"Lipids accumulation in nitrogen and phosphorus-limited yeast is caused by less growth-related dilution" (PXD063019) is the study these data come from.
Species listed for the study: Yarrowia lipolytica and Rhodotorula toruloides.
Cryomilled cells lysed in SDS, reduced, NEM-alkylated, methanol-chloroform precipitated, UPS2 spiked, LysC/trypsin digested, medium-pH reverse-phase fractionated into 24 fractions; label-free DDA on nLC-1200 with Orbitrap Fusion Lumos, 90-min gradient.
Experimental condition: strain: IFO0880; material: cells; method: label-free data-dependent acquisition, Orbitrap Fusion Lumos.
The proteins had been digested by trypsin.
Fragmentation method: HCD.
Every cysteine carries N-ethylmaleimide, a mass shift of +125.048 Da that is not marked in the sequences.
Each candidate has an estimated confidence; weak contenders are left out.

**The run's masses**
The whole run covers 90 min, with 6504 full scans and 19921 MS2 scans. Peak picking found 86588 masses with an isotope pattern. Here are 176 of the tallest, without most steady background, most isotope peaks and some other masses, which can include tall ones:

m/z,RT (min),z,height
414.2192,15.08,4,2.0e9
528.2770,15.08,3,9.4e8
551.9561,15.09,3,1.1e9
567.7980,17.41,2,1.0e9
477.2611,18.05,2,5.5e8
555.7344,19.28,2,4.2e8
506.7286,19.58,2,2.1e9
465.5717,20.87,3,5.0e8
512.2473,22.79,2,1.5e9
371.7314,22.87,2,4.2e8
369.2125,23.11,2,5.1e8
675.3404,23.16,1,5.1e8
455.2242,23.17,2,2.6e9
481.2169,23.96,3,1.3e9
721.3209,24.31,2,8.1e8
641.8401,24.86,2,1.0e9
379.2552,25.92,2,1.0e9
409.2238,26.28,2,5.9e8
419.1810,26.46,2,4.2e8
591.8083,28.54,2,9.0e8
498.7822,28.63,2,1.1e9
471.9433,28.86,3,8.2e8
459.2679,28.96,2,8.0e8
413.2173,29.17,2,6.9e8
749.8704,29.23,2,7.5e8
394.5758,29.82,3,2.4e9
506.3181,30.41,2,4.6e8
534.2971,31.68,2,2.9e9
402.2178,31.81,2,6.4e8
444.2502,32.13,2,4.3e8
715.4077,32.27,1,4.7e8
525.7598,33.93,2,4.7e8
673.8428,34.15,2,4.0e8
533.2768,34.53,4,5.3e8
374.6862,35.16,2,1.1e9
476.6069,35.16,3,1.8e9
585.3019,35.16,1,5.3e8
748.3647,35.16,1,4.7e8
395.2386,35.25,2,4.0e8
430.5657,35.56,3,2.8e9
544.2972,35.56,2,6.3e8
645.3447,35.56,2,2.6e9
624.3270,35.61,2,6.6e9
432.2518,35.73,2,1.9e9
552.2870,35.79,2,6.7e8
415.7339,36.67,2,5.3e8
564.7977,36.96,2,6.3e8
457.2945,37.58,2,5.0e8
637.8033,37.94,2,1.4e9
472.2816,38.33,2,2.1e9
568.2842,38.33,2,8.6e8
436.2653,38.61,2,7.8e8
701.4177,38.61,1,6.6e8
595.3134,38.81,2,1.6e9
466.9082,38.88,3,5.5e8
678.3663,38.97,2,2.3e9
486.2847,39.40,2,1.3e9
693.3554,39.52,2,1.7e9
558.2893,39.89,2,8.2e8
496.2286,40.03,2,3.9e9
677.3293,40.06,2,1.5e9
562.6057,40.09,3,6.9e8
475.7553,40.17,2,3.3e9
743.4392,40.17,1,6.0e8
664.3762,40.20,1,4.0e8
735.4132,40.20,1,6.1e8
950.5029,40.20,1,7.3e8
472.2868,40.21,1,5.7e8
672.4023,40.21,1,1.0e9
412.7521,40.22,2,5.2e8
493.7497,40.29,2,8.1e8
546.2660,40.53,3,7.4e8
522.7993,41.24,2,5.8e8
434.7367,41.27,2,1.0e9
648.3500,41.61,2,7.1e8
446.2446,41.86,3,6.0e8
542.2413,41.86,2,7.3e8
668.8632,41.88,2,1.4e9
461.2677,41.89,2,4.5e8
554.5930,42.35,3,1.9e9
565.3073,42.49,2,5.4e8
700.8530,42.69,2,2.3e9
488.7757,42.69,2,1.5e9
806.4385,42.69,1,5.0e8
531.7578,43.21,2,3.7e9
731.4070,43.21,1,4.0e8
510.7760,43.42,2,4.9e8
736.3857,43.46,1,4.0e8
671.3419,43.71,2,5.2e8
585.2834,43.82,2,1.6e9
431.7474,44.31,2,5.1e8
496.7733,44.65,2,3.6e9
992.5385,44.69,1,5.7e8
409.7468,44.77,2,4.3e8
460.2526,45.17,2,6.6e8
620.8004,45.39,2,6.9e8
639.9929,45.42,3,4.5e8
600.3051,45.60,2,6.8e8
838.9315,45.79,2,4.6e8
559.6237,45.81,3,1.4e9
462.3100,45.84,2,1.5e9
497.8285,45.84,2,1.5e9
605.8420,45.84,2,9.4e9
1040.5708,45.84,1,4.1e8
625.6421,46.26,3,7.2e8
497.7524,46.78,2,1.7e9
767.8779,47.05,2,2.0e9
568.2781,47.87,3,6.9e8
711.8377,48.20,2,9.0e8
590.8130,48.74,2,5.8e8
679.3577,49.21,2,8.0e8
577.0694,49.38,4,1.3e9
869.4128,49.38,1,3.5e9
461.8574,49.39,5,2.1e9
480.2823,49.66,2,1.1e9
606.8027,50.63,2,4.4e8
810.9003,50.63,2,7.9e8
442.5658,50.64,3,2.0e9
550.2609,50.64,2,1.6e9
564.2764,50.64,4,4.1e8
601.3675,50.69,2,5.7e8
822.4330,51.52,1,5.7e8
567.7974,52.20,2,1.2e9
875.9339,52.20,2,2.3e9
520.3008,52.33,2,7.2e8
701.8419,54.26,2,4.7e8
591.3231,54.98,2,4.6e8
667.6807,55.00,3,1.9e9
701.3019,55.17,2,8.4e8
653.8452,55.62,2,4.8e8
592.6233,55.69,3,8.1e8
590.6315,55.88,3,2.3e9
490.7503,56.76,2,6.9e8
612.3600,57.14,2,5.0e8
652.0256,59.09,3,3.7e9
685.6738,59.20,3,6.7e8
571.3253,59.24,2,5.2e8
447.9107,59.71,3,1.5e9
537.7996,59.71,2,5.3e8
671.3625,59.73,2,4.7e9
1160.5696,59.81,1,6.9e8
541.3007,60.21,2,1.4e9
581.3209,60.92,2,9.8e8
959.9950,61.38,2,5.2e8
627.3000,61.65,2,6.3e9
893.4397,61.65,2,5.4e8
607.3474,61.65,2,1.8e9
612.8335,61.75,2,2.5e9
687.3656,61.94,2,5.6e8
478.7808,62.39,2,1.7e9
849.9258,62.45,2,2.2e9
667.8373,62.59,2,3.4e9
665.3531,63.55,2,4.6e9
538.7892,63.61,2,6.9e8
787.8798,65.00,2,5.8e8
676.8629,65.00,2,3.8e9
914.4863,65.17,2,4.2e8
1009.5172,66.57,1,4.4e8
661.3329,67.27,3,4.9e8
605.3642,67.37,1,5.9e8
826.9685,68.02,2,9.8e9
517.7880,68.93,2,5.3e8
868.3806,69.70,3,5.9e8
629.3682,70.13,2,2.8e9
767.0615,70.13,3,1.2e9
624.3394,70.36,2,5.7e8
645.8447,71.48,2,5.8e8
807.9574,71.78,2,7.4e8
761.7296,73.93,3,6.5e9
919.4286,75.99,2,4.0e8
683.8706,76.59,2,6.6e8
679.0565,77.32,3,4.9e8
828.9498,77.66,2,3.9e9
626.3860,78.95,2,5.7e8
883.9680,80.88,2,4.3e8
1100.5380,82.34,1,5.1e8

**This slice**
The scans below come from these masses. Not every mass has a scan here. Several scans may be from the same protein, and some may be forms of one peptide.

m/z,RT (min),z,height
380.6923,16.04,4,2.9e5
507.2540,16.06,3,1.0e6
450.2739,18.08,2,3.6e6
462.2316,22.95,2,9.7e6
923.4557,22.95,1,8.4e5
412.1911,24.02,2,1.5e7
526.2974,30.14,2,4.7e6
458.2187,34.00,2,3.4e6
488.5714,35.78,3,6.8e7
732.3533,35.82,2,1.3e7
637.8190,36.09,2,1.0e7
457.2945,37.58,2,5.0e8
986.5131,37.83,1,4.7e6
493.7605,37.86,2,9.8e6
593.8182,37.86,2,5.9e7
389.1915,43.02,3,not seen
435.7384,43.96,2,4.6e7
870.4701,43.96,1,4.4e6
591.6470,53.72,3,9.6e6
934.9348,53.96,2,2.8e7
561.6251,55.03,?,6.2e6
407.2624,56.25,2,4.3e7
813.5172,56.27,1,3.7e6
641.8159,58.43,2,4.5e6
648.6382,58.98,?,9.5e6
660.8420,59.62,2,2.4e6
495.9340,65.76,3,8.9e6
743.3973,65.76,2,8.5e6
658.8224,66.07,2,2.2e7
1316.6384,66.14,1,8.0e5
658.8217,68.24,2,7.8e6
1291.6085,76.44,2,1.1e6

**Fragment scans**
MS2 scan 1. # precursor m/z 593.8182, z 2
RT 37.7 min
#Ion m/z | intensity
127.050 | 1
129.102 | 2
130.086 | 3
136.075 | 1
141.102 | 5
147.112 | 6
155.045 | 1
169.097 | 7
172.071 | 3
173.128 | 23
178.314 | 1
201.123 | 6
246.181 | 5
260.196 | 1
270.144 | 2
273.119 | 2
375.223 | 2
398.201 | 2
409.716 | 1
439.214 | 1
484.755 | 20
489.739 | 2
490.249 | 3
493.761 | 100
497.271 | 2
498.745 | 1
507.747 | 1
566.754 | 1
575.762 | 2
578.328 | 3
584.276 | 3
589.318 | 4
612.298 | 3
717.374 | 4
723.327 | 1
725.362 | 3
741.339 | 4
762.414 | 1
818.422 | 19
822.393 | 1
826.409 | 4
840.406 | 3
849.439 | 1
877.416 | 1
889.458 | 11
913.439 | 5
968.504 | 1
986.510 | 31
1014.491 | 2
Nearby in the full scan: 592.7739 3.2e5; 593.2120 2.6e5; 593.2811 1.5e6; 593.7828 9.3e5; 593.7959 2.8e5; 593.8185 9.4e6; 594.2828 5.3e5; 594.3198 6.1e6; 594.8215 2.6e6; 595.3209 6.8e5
Candidate: SLPATQVDEVK [near certain, 99%]
Source protein: Uncharacterized protein (FGENESH: predicted gene_8.72, A0A0K3CMG3)
Labelled peaks:
y1-18: 129.102
y1-17: 130.086
internal PA-28: 141.102
y1: 147.112
internal PA: 169.097
a2: 173.128
b2: 201.123
y2: 246.181
internal PAT: 270.144
y3: 375.223
internal PATQ: 398.201
y7(2+): 409.716
y9-18(2+): 484.755
y4: 490.249
y9(2+): 493.761
internal PATQV: 497.271
y5: 589.318
internal PATQVD: 612.298
y6: 717.374
y7: 818.422
y8: 889.458
y9-18: 968.504
y9: 986.510
Probable second peptide in the scan: GNTSTM[Oxidation]GNFIK [z=2] - b2 172.071, y2 260.196, b3 273.119, y5 578.328, y6 725.362, y7 826.409, y8 913.439, y9 1014.491

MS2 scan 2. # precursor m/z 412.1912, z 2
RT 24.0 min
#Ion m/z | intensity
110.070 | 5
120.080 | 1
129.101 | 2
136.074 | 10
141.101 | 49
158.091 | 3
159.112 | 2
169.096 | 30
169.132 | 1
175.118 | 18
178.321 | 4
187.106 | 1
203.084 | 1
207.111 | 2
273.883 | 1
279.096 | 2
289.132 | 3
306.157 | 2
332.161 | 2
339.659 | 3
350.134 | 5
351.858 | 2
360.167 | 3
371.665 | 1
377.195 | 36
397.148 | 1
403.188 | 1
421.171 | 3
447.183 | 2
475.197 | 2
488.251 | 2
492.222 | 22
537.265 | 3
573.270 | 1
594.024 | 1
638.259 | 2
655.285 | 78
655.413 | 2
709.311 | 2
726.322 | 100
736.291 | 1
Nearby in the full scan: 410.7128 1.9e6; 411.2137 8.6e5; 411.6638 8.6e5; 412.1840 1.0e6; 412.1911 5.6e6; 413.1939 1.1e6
Candidate: PAYDAMR [near certain, 99%]
Source protein: BY PROTMAP: gi|472584402|gb|EMS21996.1| DNA/RNA helicase, DEAD/DEAH box type [Rhodosporidium toruloides NP11] gi|647395260|emb|CDR36546.1| RHTO0S02e03576g1_1 [Rhodosporidium toruloides] (FGENESH: predicted gene_8.401, A0A0K3CJH8)
Labelled peaks:
Imm-Y: 136.074
a2: 141.101
y1-17: 158.091
b2: 169.096
y1: 175.118
internal AM: 203.084
internal YD: 279.096
y2-17: 289.132
y2: 306.157
b3: 332.161
internal AYD: 350.134
y3-17: 360.167
y3: 377.195
parent-18(2+): 403.188
internal AYDA: 421.171
b4: 447.183
y4-17: 475.197
y4: 492.222
y5-17: 638.259
y5: 655.285
y6: 726.322

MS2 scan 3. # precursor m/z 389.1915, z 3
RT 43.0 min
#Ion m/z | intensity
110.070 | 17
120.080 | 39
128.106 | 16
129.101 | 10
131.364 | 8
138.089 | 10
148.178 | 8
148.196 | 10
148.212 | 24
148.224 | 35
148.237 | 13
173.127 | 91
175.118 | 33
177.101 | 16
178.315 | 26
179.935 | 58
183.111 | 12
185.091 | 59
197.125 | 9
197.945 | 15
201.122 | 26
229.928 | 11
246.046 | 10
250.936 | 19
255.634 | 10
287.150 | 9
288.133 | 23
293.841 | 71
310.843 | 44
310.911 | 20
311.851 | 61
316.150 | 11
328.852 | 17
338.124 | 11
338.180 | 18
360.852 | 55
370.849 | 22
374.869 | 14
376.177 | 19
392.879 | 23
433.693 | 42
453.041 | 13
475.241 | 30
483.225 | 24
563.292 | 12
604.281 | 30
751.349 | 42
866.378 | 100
Candidate: VTVDFEHYR [near certain, 99%]
Source protein: ATP synthase subunit d, mitochondrial (AAT19DRAFT_14912, A0A2T0A9B8)
Labelled peaks:
Imm-H: 110.070
Imm-F: 120.080
a2: 173.127
y1: 175.118
b2-18: 183.111
b2: 201.122
internal TVD: 316.150
y2: 338.180
y5(2+): 376.177
y6(2+): 433.693
y3: 475.241
y7(2+): 483.225
y4: 604.281
y5: 751.349
y6: 866.378

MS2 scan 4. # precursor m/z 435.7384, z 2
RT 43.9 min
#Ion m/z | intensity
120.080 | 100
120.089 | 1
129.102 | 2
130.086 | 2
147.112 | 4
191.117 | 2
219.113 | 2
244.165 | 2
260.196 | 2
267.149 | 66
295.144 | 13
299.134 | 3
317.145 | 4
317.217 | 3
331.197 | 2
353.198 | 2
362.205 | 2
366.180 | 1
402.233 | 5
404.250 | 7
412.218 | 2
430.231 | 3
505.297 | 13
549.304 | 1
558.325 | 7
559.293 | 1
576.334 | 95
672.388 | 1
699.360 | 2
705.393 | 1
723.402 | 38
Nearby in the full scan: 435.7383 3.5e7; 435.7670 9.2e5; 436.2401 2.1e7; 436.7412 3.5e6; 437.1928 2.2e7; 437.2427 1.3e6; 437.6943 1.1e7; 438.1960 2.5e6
Candidate: FFATSGIK [near certain, 99%]
Source protein: BY PROTMAP: gi|472581777|gb|EMS19492.1| MFS transporter, sugar:H+ symporter [Rhodosporidium toruloides NP11] gi|647402513|emb|CDR48746.1| RHTO0S20e00496g1_1 [Rhodosporidium toruloides] (FGENESH: predicted gene_15.18, A0A0K3CUF1)
Labelled peaks:
Imm-F: 120.080
y1-18: 129.102
y1-17: 130.086
y1: 147.112
internal FA-28: 191.117
internal FA: 219.113
y2: 260.196
a2: 267.149
b2: 295.144
internal ATSG: 317.145
y3: 317.217
y7-18(2+): 353.198
y7(2+): 362.205
b3: 366.180
y4: 404.250
y5: 505.297
y6-18: 558.325
y6: 576.334
y7-18: 705.393
y7: 723.402

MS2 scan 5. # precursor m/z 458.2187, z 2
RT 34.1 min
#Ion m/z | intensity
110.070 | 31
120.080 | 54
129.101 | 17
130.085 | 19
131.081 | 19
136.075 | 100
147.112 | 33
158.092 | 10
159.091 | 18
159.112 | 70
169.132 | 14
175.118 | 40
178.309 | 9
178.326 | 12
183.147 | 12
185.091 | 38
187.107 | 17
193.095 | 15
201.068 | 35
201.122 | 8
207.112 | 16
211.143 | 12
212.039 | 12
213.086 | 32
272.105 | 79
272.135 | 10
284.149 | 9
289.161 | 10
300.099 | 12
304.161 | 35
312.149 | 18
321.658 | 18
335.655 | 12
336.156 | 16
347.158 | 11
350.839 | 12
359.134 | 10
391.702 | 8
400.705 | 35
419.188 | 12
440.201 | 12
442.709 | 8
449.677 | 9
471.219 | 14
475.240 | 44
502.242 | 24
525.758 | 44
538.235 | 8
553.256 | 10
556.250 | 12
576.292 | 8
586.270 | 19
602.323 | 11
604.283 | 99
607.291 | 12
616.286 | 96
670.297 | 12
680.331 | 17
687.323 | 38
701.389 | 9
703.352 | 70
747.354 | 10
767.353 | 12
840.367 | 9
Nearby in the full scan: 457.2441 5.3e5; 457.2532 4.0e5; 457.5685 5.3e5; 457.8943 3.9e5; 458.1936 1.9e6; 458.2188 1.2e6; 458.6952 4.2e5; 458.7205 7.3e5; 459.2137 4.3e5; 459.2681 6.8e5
Candidate: DPVEWNR [near certain, 99%]
Source protein: BY PROTMAP: gi|472586535|gb|EMS24054.1| PWWP domain contaning protein [Rhodosporidium toruloides NP11] gi|647397938|emb|CDR41385.1| RHTO0S06e01376g1_1 [Rhodosporidium toruloides] (FGENESH: predicted gene_2.57, A0A0K3C8S0)
Labelled peaks:
y1-17: 158.092
Imm-W: 159.091
y1: 175.118
a2: 185.091
b2: 213.086
y2-17: 272.135
y2: 289.161
y6-18(2+): 391.702
y6(2+): 400.705
y3: 475.240
y4-18: 586.270
y4: 604.283
y5: 703.352

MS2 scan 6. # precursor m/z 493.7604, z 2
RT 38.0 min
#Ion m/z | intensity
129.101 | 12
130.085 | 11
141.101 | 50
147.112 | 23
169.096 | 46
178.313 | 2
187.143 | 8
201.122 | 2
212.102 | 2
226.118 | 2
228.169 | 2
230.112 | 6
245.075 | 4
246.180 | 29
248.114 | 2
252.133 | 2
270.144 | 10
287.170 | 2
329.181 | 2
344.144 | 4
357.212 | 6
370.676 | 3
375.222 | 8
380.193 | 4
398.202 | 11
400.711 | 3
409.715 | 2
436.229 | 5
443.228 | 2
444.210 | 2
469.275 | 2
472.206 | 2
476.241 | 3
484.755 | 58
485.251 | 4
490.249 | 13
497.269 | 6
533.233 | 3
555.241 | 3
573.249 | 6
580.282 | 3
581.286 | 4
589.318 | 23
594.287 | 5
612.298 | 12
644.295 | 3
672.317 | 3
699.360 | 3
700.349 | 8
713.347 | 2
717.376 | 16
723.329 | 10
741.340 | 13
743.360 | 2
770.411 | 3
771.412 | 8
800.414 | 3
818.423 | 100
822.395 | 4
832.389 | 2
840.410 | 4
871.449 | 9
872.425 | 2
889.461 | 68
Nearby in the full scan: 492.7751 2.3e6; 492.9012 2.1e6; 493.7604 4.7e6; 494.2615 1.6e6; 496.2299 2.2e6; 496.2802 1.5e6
Relative to scan 1, the neutral mass is about 200.12 Da lighter. The two peak together, so the shorter may have broken off the longer in the ion source. Recurring here: that scan's y2, y3, y4, y5, y6, y7, y7(2+) and y8.
Candidate: PATQVDEVK [near certain, 99%]
Source protein: Uncharacterized protein (FGENESH: predicted gene_8.72, A0A0K3CMG3)
Labelled peaks:
y1-18: 129.101
y1-17: 130.085
a2: 141.101
y1: 147.112
b2: 169.096
internal TQ-18: 212.102
y2-18: 228.169
internal TQ: 230.112
internal DE: 245.075
y2: 246.180
b3-18: 252.133
b3: 270.144
internal TQV: 329.181
internal VDE: 344.144
y3-18: 357.212
y3: 375.222
b4-18: 380.193
b4: 398.202
y7-18(2+): 400.711
y7(2+): 409.715
y8-18(2+): 436.229
internal TQVD: 444.210
a5: 469.275
internal QVDE: 472.206
parent-18(2+): 484.755
parent-17(2+): 485.251
y4: 490.249
b5: 497.269
y5: 589.318
b6-18: 594.287
b6: 612.298
y6-18: 699.360
y6-17: 700.349
a7: 713.347
y6: 717.376
b7-18: 723.329
b7: 741.340
y7-18: 800.414
y7: 818.423
b8-18: 822.395
b8: 840.410
y8-18: 871.449
y8: 889.461

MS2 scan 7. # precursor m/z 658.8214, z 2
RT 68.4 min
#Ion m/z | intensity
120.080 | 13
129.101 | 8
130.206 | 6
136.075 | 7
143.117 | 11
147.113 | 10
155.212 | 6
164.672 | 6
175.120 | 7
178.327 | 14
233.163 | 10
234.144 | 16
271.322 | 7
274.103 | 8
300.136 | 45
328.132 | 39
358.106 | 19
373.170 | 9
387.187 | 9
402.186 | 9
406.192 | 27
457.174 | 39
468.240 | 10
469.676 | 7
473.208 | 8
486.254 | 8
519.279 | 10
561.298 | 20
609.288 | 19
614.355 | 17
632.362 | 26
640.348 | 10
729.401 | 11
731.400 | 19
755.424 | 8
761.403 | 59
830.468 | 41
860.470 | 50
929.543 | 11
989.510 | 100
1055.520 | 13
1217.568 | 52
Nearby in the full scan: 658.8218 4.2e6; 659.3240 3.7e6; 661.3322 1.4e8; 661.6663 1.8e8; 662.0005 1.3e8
Candidate: VCEVELLGDSK [near certain, 99%]
Source protein: Phosphotransferase (RHTO0S_05e07668g, A0A061B1D7)
Labelled peaks:
y1-18: 129.101
y1: 147.113
y2: 234.144
a2: 300.136
b2: 328.132
internal CE: 358.106
internal LGDS: 373.170
y4: 406.192
b3: 457.174
y9-18(2+): 486.254
y5: 519.279
y10(2+): 609.288
y6-18: 614.355
y6: 632.362
y7: 761.403
y8: 860.470
y9: 989.510
y10: 1217.568

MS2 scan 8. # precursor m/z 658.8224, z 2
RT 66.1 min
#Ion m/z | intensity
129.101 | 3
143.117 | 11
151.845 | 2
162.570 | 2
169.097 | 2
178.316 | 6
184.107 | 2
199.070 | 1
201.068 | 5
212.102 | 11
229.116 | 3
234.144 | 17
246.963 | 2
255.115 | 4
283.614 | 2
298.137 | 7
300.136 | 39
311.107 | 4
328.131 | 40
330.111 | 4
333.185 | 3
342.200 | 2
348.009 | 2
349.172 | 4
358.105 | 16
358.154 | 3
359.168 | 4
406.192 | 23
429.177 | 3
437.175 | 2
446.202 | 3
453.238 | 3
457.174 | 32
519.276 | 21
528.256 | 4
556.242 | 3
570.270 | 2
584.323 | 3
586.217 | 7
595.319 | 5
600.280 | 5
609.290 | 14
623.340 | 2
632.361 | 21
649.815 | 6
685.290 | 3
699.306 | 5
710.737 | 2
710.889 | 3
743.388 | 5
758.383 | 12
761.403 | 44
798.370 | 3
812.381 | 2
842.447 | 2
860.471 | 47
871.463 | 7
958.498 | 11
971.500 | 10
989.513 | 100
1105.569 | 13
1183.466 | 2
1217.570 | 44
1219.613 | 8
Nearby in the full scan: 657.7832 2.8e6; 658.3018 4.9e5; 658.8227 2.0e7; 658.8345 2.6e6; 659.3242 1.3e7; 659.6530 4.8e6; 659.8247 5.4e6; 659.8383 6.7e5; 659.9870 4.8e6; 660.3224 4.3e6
Same precursor as scan 7, but 2 min earlier. Shared peaks include scan 7's y4, y5, y6, y7, y8, y9, y10 and y10(2+).
Candidate: VCEVELLGDSK [near certain, 99%]
Source protein: Phosphotransferase (RHTO0S_05e07668g, A0A061B1D7)
Labelled peaks:
y1-18: 129.101
internal EV: 229.116
y2: 234.144
a2: 300.136
b2: 328.131
internal CE-28: 330.111
internal VEL: 342.200
y3: 349.172
internal CE: 358.105
y4: 406.192
a3: 429.177
b3: 457.174
y5: 519.276
b4: 556.242
internal CEVE: 586.217
y10-18(2+): 600.280
y10(2+): 609.290
y6: 632.361
parent-18(2+): 649.815
b5: 685.290
y7-18: 743.388
y7: 761.403
b6: 798.370
y8: 860.471
y9-18: 971.500
y9: 989.513
y10: 1217.570

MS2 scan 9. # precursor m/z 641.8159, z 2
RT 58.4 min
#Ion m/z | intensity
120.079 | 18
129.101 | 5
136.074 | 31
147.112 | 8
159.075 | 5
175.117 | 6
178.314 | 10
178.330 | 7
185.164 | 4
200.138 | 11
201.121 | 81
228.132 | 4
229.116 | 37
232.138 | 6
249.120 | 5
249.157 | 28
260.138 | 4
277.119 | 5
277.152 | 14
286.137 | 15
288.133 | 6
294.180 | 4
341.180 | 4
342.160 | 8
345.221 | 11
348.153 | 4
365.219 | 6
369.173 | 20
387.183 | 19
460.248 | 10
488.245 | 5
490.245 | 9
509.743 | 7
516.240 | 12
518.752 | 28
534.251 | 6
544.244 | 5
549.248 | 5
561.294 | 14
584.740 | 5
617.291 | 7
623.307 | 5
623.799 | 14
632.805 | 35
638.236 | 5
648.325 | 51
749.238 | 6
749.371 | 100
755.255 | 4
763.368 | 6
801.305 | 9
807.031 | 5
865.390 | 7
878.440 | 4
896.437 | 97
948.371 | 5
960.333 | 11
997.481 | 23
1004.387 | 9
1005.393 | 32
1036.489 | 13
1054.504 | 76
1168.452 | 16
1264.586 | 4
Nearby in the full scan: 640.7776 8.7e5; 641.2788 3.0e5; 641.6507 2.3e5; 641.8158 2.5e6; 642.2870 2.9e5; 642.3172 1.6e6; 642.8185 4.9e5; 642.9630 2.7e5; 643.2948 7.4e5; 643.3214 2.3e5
Candidate: DLGTFTSTDLGR [near certain, 99%]
Source protein: BY PROTMAP: gi|472584402|gb|EMS21996.1| DNA/RNA helicase, DEAD/DEAH box type [Rhodosporidium toruloides NP11] gi|647395260|emb|CDR36546.1| RHTO0S02e03576g1_1 [Rhodosporidium toruloides] (FGENESH: predicted gene_8.401, A0A0K3CJH8)
Labelled peaks:
Imm-F: 120.079
internal GT: 159.075
y1: 175.117
a2: 201.121
b2: 229.116
y2: 232.138
internal TF: 249.120
b3: 286.137
y3: 345.221
b4-18: 369.173
b4: 387.183
y4: 460.248
y9-18(2+): 490.245
b5-18: 516.240
y10-18(2+): 518.752
b5: 534.251
y5: 561.294
b6-18: 617.291
parent-18(2+): 632.805
y6: 648.325
y7: 749.371
y8: 896.437
y9: 997.481
y10-18: 1036.489
y10: 1054.504

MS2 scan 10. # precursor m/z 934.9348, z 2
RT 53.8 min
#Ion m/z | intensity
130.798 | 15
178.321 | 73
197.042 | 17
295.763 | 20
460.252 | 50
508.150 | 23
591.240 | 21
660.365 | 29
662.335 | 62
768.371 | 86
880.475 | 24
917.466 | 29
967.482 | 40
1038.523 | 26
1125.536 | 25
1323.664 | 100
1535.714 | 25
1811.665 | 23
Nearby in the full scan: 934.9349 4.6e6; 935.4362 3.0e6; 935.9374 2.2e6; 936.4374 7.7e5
Candidate: FGEPDPTSASGYSLPSTR [very likely, 90%]
Source protein: BY PROTMAP: gi|472581777|gb|EMS19492.1| MFS transporter, sugar:H+ symporter [Rhodosporidium toruloides NP11] gi|647402513|emb|CDR48746.1| RHTO0S20e00496g1_1 [Rhodosporidium toruloides] (FGENESH: predicted gene_15.18, A0A0K3CUF1)
Labelled peaks:
y4: 460.252
y6: 660.365
y13(2+): 662.335
y15(2+): 768.371
y9: 967.482
y10: 1038.523
y11: 1125.536
y13: 1323.664
y15: 1535.714

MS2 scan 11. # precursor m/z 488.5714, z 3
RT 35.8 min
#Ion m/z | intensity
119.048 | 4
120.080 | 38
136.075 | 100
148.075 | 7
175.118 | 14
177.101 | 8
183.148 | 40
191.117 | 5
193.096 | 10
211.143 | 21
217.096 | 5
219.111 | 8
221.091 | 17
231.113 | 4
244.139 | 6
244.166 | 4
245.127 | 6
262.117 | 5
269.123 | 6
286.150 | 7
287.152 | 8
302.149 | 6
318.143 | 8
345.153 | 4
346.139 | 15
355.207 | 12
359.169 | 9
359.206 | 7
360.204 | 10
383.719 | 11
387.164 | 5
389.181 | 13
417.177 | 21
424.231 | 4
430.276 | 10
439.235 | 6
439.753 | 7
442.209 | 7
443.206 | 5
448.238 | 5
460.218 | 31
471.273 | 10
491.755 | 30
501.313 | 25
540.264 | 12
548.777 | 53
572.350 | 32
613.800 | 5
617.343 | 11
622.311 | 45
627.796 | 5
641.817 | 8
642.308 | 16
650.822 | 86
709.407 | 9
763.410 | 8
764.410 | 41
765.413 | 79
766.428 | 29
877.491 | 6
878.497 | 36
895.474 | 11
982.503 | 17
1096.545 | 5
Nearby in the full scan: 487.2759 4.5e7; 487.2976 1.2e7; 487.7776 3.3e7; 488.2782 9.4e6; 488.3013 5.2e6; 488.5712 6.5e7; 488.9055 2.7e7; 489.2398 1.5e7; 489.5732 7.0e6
Candidate: YGFNSEGHAAALAR [near certain, 99%]
Source protein: Dihydroorotate dehydrogenase (quinone), mitochondrial (FGENESH: predicted gene_1.395, A0A0K3C4I5)
Labelled peaks:
Imm-F: 120.080
Imm-Y: 136.075
y1: 175.118
a2: 193.096
b2: 221.091
internal FN: 262.117
y7(2+): 355.207
y8(2+): 383.719
y4: 430.276
y9-18(2+): 439.235
y9(2+): 448.238
y10(2+): 491.755
y5: 501.313
y11-17(2+): 540.264
y11(2+): 548.777
y6: 572.350
y12-17(2+): 613.800
y12(2+): 622.311
y13-18(2+): 641.817
y13-17(2+): 642.308
y13(2+): 650.822
y7: 709.407
y8: 766.428
y9: 895.474
y10: 982.503
y11: 1096.545

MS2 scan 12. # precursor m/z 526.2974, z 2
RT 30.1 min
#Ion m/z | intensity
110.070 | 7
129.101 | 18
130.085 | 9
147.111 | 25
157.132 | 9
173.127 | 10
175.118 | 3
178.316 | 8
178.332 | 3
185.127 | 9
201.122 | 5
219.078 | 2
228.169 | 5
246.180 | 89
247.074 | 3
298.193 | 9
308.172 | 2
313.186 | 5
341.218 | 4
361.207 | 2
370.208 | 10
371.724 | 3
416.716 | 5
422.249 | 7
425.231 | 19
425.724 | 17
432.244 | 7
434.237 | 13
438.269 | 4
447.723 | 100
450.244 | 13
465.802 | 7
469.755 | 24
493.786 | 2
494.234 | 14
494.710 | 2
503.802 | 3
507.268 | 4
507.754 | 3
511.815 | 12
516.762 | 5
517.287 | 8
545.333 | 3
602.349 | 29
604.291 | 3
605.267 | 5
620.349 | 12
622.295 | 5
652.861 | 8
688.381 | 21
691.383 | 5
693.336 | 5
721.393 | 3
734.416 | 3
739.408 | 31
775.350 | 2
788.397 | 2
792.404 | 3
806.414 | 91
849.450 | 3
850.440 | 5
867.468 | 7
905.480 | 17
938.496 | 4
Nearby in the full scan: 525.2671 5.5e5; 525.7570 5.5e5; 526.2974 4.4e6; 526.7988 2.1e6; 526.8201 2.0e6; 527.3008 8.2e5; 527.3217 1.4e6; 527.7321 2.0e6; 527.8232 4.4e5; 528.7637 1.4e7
Candidate: unidentified

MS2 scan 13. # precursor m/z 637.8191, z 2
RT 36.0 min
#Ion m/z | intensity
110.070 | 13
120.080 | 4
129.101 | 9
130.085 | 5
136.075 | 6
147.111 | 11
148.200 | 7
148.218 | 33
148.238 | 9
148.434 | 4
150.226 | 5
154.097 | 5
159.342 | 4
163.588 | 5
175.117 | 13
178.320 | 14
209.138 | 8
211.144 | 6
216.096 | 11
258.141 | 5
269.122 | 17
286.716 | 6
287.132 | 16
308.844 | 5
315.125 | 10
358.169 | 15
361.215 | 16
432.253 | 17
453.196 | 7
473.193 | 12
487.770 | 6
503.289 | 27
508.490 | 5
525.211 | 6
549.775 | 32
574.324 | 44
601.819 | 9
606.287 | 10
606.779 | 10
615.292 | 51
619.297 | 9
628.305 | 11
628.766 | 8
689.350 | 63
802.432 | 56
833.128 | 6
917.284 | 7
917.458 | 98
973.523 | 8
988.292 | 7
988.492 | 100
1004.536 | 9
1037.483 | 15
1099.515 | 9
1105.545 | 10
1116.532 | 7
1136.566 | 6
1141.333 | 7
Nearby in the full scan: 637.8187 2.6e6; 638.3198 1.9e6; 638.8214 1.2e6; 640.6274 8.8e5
Candidate: ASQADLDAAASVR [near certain, 99%]
Source protein: Uncharacterized protein (FGENESH: predicted gene_13.198, A0A0K3CP80)
Labelled peaks:
y1: 175.117
internal SQ: 216.096
internal ASV: 258.141
b3-18: 269.122
b3: 287.132
internal QAD: 315.125
b4: 358.169
y3: 361.215
y4: 432.253
b5: 473.193
y5: 503.289
y11-18(2+): 549.775
y6: 574.324
y7: 689.350
y8: 802.432
y9: 917.458
y10: 988.492

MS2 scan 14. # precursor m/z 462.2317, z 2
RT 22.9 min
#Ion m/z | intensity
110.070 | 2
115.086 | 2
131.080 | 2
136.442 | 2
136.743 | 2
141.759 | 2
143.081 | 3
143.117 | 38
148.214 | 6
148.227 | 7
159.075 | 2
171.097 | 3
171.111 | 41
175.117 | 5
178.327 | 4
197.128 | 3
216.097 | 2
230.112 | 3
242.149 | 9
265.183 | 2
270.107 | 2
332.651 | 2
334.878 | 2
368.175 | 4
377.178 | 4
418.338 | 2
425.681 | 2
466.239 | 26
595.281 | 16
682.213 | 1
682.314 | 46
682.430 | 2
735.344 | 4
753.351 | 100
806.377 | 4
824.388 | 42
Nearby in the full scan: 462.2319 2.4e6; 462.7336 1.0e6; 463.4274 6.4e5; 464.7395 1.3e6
Candidate: VAASEGFSR [near certain, 99%]
Source protein: hydroxymethylglutaryl-CoA lyase (FGENESH: predicted gene_8.6, A0A0K3CIJ5)
Labelled peaks:
internal AA-28: 115.086
internal AS-28: 131.080
internal AA: 143.081
a2: 143.117
internal AS: 159.075
b2: 171.111
y1: 175.117
internal AAS: 230.112
b3: 242.149
y6-18(2+): 332.651
y7-18(2+): 368.175
y7(2+): 377.178
y4: 466.239
y5: 595.281
y6: 682.314
y7-18: 735.344
y7: 753.351
y8-18: 806.377
y8: 824.388

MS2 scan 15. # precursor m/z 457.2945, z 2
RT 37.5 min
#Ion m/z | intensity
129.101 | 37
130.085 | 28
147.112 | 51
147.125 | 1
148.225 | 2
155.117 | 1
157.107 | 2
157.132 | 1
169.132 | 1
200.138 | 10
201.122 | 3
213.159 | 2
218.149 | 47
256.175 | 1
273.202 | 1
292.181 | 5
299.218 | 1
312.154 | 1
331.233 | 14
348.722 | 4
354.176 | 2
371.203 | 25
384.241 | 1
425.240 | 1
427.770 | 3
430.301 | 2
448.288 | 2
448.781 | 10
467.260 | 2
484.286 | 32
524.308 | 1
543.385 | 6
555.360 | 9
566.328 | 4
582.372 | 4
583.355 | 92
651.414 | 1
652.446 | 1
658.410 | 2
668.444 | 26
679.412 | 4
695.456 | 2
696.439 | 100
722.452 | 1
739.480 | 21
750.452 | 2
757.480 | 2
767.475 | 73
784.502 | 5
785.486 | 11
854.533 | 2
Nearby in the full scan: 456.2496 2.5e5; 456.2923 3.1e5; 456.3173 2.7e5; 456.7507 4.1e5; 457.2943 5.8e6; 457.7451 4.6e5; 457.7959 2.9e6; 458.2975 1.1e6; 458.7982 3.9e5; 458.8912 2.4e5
Candidate: RVDIVLAK [near certain, 99%]
Source protein: Phosphotransferase (RHTO0S_05e07668g, A0A061B1D7)
Labelled peaks:
y1-18: 129.101
y1-17: 130.085
y1: 147.112
y2-18: 200.138
y2-17: 201.122
internal IV: 213.159
y2: 218.149
b2: 256.175
b5(2+): 292.181
y3: 331.233
b6(2+): 348.722
b3-17: 354.176
b3: 371.203
b7(2+): 384.241
y4: 430.301
parent-18(2+): 448.288
parent-17(2+): 448.781
b4-17: 467.260
b4: 484.286
y5: 543.385
a5: 555.360
b5-17: 566.328
b5: 583.355
y6: 658.410
a6: 668.444
b6-17: 679.412
b6: 696.439
a7: 739.480
b7-17: 750.452
y7: 757.480
b7: 767.475

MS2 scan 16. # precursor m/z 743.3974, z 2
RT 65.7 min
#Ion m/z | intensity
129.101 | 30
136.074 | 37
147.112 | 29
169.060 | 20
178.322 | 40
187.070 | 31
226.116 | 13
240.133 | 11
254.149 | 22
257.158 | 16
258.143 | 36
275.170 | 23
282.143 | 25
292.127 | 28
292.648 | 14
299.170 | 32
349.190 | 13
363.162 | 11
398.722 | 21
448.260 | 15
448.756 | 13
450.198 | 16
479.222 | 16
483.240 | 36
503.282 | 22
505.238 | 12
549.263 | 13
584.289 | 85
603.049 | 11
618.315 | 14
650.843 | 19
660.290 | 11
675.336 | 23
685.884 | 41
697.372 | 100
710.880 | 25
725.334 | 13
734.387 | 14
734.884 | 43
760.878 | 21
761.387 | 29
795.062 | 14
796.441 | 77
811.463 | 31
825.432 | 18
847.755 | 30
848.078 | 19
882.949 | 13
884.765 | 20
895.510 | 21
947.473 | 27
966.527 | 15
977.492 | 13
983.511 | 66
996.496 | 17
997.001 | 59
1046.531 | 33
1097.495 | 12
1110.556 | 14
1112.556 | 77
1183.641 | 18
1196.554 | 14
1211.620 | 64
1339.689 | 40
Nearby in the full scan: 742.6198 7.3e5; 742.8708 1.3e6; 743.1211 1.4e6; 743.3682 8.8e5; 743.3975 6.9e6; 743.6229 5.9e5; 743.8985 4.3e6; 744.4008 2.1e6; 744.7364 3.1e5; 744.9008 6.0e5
Candidate: DALRELLGDEVQK [near certain, 99%]
Source protein: Phosphotransferase (RHTO0S_05e07668g, A0A061B1D7)
Labelled peaks:
y1-18: 129.101
y1: 147.112
b2-18: 169.060
b2: 187.070
y2-18: 257.158
y2-17: 258.143
y2: 275.170
b3-18: 282.143
y4: 503.282
y5: 618.315
y6: 675.336
y12(2+): 685.884
parent-18(2+): 734.387
parent-17(2+): 734.884
b7: 811.463
b9: 983.511
b10: 1112.556
b11: 1211.620
b12: 1339.689

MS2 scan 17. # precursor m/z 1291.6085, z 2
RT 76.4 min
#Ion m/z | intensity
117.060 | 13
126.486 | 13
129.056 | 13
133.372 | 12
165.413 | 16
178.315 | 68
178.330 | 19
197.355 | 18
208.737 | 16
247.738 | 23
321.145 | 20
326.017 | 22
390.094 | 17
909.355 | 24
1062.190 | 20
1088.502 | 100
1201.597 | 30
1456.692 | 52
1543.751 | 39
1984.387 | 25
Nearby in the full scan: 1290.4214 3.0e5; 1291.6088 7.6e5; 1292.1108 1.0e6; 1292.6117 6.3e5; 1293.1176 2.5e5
Candidate: LSNNYYNGISPASLPSSISTSHSW [toss-up, 60%]
Source protein: Uncharacterized protein (FGENESH: predicted gene_13.198, A0A0K3CP80), if the peptide is right
Labelled peaks:
y10: 1088.502
y11: 1201.597
y14: 1456.692
y15: 1543.751

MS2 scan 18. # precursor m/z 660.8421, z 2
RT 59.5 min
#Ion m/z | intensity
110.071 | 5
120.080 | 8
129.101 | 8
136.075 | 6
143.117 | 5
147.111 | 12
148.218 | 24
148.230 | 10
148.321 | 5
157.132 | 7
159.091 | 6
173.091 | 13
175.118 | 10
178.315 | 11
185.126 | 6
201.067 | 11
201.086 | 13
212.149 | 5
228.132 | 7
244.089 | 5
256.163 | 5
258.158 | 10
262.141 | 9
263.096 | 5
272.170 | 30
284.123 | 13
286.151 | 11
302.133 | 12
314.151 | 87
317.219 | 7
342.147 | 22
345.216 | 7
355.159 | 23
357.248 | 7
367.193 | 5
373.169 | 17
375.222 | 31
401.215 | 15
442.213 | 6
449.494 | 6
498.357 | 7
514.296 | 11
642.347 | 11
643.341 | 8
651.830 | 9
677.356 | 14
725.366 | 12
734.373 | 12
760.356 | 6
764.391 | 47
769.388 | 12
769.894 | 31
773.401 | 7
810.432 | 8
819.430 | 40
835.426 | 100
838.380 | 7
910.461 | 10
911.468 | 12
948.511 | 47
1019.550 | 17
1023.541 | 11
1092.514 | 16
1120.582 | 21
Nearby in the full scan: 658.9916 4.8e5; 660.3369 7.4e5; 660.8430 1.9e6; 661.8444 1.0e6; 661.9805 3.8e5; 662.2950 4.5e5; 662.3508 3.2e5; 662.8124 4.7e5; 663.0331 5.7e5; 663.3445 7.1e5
Candidate: AETAIASYLEPR [very likely, 95%]
Source protein: Uncharacterized protein (AAT19DRAFT_9818, A0A2T0A144)
Labelled peaks:
Imm-Y: 136.075
internal AI-28: 157.132
a2: 173.091
y1: 175.118
internal AI: 185.126
b2: 201.086
internal AIA: 256.163
y2: 272.170
b3-18: 284.123
b3: 302.133
b4-18: 355.159
b4: 373.169
y3: 401.215
y4: 514.296
parent-18(2+): 651.830
y5: 677.356
y6: 764.391
y7: 835.426
y8: 948.511
y9: 1019.550
y10: 1120.582

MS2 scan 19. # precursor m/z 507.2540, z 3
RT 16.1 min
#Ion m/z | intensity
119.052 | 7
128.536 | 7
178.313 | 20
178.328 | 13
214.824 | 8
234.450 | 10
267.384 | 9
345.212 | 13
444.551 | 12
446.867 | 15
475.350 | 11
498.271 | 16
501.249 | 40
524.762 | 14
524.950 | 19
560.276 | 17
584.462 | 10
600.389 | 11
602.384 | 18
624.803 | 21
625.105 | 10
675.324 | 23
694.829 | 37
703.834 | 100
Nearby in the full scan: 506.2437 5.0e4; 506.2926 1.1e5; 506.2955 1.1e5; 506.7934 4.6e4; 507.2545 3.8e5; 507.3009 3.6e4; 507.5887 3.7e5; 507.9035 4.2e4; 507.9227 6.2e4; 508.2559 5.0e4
Candidate: LGTEASHHENVPTK [very likely, 90%]
Source protein: BY PROTMAP: gi|472581777|gb|EMS19492.1| MFS transporter, sugar:H+ symporter [Rhodosporidium toruloides NP11] gi|647402513|emb|CDR48746.1| RHTO0S20e00496g1_1 [Rhodosporidium toruloides] (FGENESH: predicted gene_15.18, A0A0K3CUF1)
Labelled peaks:
y3: 345.212
parent-18(3+): 501.249
y9(2+): 524.762
y10(2+): 560.276
y11(2+): 624.803
y12(2+): 675.324
y13-18(2+): 694.829
y13(2+): 703.834

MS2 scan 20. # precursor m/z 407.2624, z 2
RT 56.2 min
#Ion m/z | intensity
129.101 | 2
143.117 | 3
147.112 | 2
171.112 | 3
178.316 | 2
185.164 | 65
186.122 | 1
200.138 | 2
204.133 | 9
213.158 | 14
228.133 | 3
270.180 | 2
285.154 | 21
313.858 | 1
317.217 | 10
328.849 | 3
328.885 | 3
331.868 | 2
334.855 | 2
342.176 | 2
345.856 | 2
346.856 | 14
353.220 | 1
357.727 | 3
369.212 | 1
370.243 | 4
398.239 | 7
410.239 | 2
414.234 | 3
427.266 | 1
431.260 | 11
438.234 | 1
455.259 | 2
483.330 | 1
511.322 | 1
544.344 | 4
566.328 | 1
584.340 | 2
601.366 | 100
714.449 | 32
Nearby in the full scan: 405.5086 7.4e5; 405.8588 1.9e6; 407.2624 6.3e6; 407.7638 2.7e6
Candidate: VLGINLGK [near certain, 98%]
Source protein: Dihydroorotate dehydrogenase (quinone), mitochondrial (FGENESH: predicted gene_1.395, A0A0K3C4I5)
Labelled peaks:
y1-18: 129.101
internal LG-28: 143.117
y1: 147.112
internal LG: 171.112
a2: 185.164
y2-18: 186.122
internal IN-28: 200.138
y2: 204.133
b2: 213.158
internal IN: 228.133
b3: 270.180
internal GIN: 285.154
y3: 317.217
y7(2+): 357.727
internal LGIN: 398.239
y4-17: 414.234
y4: 431.260
y5: 544.344
y6-17: 584.340
y6: 601.366
y7: 714.449

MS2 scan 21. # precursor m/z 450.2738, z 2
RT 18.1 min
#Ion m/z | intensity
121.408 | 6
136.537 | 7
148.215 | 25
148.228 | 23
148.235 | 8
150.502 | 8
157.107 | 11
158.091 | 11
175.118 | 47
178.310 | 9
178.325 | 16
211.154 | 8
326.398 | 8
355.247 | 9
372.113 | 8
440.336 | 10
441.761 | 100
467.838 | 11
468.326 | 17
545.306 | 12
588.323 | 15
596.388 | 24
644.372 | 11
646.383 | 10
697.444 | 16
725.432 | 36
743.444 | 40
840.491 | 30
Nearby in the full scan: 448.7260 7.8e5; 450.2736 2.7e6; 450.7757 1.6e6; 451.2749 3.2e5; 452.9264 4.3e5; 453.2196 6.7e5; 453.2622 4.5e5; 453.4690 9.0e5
Candidate: RVVLQER [very likely, 95%]
Source protein: BY PROTMAP: gi|342319710|gb|EGU11657.1| Small nucleolar ribonucleoprotein complex subunit Utp14 [Rhodotorula glutinis ATCC 204091] (FGENESH: predicted gene_6.361, A0A0K3CF46)
Labelled peaks:
y1-18: 157.107
y1-17: 158.091
y1: 175.118
b3: 355.247
a4: 440.336
parent-17(2+): 441.761
b4: 468.326
y4: 545.306
b5: 596.388
y5: 644.372
b6: 725.432
y6: 743.444

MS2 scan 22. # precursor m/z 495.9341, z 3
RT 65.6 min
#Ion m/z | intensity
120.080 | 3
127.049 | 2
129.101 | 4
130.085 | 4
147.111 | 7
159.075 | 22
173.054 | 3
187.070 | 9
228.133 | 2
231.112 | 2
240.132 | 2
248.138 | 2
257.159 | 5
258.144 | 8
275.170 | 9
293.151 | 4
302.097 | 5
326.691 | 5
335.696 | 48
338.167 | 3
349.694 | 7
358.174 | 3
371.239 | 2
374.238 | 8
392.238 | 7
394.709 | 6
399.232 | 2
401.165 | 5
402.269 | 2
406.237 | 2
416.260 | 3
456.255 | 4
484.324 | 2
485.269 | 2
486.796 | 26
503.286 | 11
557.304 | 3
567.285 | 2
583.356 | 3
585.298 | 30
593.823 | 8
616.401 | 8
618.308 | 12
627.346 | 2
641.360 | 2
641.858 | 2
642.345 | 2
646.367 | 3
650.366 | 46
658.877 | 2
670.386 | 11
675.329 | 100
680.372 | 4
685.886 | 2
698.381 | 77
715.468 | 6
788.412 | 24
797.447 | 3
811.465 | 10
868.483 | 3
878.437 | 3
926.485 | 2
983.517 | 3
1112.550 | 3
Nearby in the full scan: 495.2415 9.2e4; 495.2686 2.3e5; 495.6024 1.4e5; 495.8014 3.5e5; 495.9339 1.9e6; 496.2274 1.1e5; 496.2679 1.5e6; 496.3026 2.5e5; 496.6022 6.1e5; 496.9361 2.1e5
Same neutral mass as scan 16, at another charge and at about the same time. The peaks in common include scan 16's b9, b10, y1, y2, y4, y5, y6 and y12(2+).
Candidate: DALRELLGDEVQK [near certain, 99%]
Source protein: Phosphotransferase (RHTO0S_05e07668g, A0A061B1D7)
Labelled peaks:
y1-18: 129.101
y1-17: 130.085
y1: 147.111
a2: 159.075
internal GD: 173.054
b2: 187.070
internal VQ: 228.133
y2-18: 257.159
y2-17: 258.144
y2: 275.170
b5(2+): 293.151
internal GDE: 302.097
y6(2+): 338.167
b6(2+): 349.694
y3: 374.238
y7(2+): 394.709
internal LRE: 399.232
internal GDEV: 401.165
b7(2+): 406.237
b4: 456.255
y4-18: 485.269
y4: 503.286
a5: 557.304
b5-18: 567.285
b5: 585.298
y10(2+): 593.823
y5: 618.308
y11-18(2+): 641.360
y11-17(2+): 641.858
y11(2+): 650.366
a6: 670.386
y6: 675.329
b6-18: 680.372
y12(2+): 685.886
b6: 698.381
y7: 788.412
b7: 811.465
b8: 868.483
b9: 983.517
b10: 1112.550

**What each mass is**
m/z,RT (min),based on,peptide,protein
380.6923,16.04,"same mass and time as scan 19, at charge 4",LGTEASHHENVPTK,"BY PROTMAP: gi|472581777|gb|EMS19492.1| MFS transporter, sugar:H+ symporter [Rhodosporidium toruloides NP11] gi|647402513|emb|CDR48746.1| RHTO0S20e00496g1_1 [Rhodosporidium toruloides] (A0A0K3CUF1)"
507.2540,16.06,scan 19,LGTEASHHENVPTK,"BY PROTMAP: gi|472581777|gb|EMS19492.1| MFS transporter, sugar:H+ symporter [Rhodosporidium toruloides NP11] gi|647402513|emb|CDR48746.1| RHTO0S20e00496g1_1 [Rhodosporidium toruloides] (A0A0K3CUF1)"
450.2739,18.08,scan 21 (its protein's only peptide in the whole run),RVVLQER,BY PROTMAP: gi|342319710|gb|EGU11657.1| Small nucleolar ribonucleoprotein complex subunit Utp14 [Rhodotorula glutinis ATCC 204091] (A0A0K3CF46) (rests on one peptide)
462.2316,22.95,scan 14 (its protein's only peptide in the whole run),VAASEGFSR,hydroxymethylglutaryl-CoA lyase (A0A0K3CIJ5) (rests on one peptide)
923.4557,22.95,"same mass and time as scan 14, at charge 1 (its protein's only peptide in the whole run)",VAASEGFSR,hydroxymethylglutaryl-CoA lyase (A0A0K3CIJ5) (rests on one peptide)
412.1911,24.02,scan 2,PAYDAMR,"BY PROTMAP: gi|472584402|gb|EMS21996.1| DNA/RNA helicase, DEAD/DEAH box type [Rhodosporidium toruloides NP11] gi|647395260|emb|CDR36546.1| RHTO0S02e03576g1_1 [Rhodosporidium toruloides] (A0A0K3CJH8)"
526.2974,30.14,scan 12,unknown,-
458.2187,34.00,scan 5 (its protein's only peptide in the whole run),DPVEWNR,BY PROTMAP: gi|472586535|gb|EMS24054.1| PWWP domain contaning protein [Rhodosporidium toruloides NP11] gi|647397938|emb|CDR41385.1| RHTO0S06e01376g1_1 [Rhodosporidium toruloides] (A0A0K3C8S0) (rests on one peptide)
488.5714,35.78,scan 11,YGFNSEGHAAALAR,"Dihydroorotate dehydrogenase (quinone), mitochondrial (A0A0K3C4I5)"
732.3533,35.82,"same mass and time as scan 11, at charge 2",YGFNSEGHAAALAR,"Dihydroorotate dehydrogenase (quinone), mitochondrial (A0A0K3C4I5)"
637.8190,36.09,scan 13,ASQADLDAAASVR,Uncharacterized protein (A0A0K3CP80)
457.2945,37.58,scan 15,RVDIVLAK,Phosphotransferase (A0A061B1D7)
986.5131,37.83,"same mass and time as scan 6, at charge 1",PATQVDEVK,Uncharacterized protein (A0A0K3CMG3)
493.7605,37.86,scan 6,PATQVDEVK,Uncharacterized protein (A0A0K3CMG3)
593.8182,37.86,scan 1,SLPATQVDEVK,Uncharacterized protein (A0A0K3CMG3)
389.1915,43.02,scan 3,VTVDFEHYR,"ATP synthase subunit d, mitochondrial (A0A2T0A9B8)"
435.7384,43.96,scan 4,FFATSGIK,"BY PROTMAP: gi|472581777|gb|EMS19492.1| MFS transporter, sugar:H+ symporter [Rhodosporidium toruloides NP11] gi|647402513|emb|CDR48746.1| RHTO0S20e00496g1_1 [Rhodosporidium toruloides] (A0A0K3CUF1)"
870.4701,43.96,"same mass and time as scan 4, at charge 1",FFATSGIK,"BY PROTMAP: gi|472581777|gb|EMS19492.1| MFS transporter, sugar:H+ symporter [Rhodosporidium toruloides NP11] gi|647402513|emb|CDR48746.1| RHTO0S20e00496g1_1 [Rhodosporidium toruloides] (A0A0K3CUF1)"
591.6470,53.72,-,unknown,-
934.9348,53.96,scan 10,FGEPDPTSASGYSLPSTR,"BY PROTMAP: gi|472581777|gb|EMS19492.1| MFS transporter, sugar:H+ symporter [Rhodosporidium toruloides NP11] gi|647402513|emb|CDR48746.1| RHTO0S20e00496g1_1 [Rhodosporidium toruloides] (A0A0K3CUF1)"
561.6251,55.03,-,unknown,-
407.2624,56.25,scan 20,VLGINLGK,"Dihydroorotate dehydrogenase (quinone), mitochondrial (A0A0K3C4I5)"
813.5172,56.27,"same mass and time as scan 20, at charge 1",VLGINLGK,"Dihydroorotate dehydrogenase (quinone), mitochondrial (A0A0K3C4I5)"
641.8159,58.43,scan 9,DLGTFTSTDLGR,"BY PROTMAP: gi|472584402|gb|EMS21996.1| DNA/RNA helicase, DEAD/DEAH box type [Rhodosporidium toruloides NP11] gi|647395260|emb|CDR36546.1| RHTO0S02e03576g1_1 [Rhodosporidium toruloides] (A0A0K3CJH8)"
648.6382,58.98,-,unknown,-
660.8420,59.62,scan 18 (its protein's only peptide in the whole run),AETAIASYLEPR,Uncharacterized protein (A0A2T0A144) (rests on one peptide)
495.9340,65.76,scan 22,DALRELLGDEVQK,Phosphotransferase (A0A061B1D7)
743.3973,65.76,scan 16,DALRELLGDEVQK,Phosphotransferase (A0A061B1D7)
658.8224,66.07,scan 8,VCEVELLGDSK,Phosphotransferase (A0A061B1D7)
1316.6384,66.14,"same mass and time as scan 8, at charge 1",VCEVELLGDSK,Phosphotransferase (A0A061B1D7)
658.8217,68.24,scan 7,VCEVELLGDSK,Phosphotransferase (A0A061B1D7)
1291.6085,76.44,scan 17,LSNNYYNGISPASLPSSISTSHSW (uncertain),"Uncharacterized protein (A0A0K3CP80), if the peptide is right"

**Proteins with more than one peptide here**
- Scans 1 and 6: 2 peptides of Uncharacterized protein (FGENESH: predicted gene_8.72, A0A0K3CMG3). These scans cover residues 347-357 of its 396 residues.
- Scans 2 and 9: 2 peptides of BY PROTMAP: gi|472584402|gb|EMS21996.1| DNA/RNA helicase, DEAD/DEAH box type [Rhodosporidium toruloides NP11] gi|647395260|emb|CDR36546.1| RHTO0S02e03576g1_1 [Rhodosporidium toruloides] (FGENESH: predicted gene_8.401, A0A0K3CJH8). These scans cover residues 848-859 and 1410-1416 of its 1812 residues.
- Scans 4, 10 and 19: 3 peptides of BY PROTMAP: gi|472581777|gb|EMS19492.1| MFS transporter, sugar:H+ symporter [Rhodosporidium toruloides NP11] gi|647402513|emb|CDR48746.1| RHTO0S20e00496g1_1 [Rhodosporidium toruloides] (FGENESH: predicted gene_15.18, A0A0K3CUF1). These scans cover residues 97-114, 350-357 and 558-571 of its 578 residues.
- Scans 7, 8, 15, 16 and 22: 3 peptides of Phosphotransferase (RHTO0S_05e07668g, A0A061B1D7). These scans cover residues 96-106 and 457-477 of its 504 residues.
- Scans 11 and 20: 2 peptides of Dihydroorotate dehydrogenase (quinone), mitochondrial (FGENESH: predicted gene_1.395, A0A0K3C4I5). These scans cover residues 230-243 and 309-316 of its 709 residues.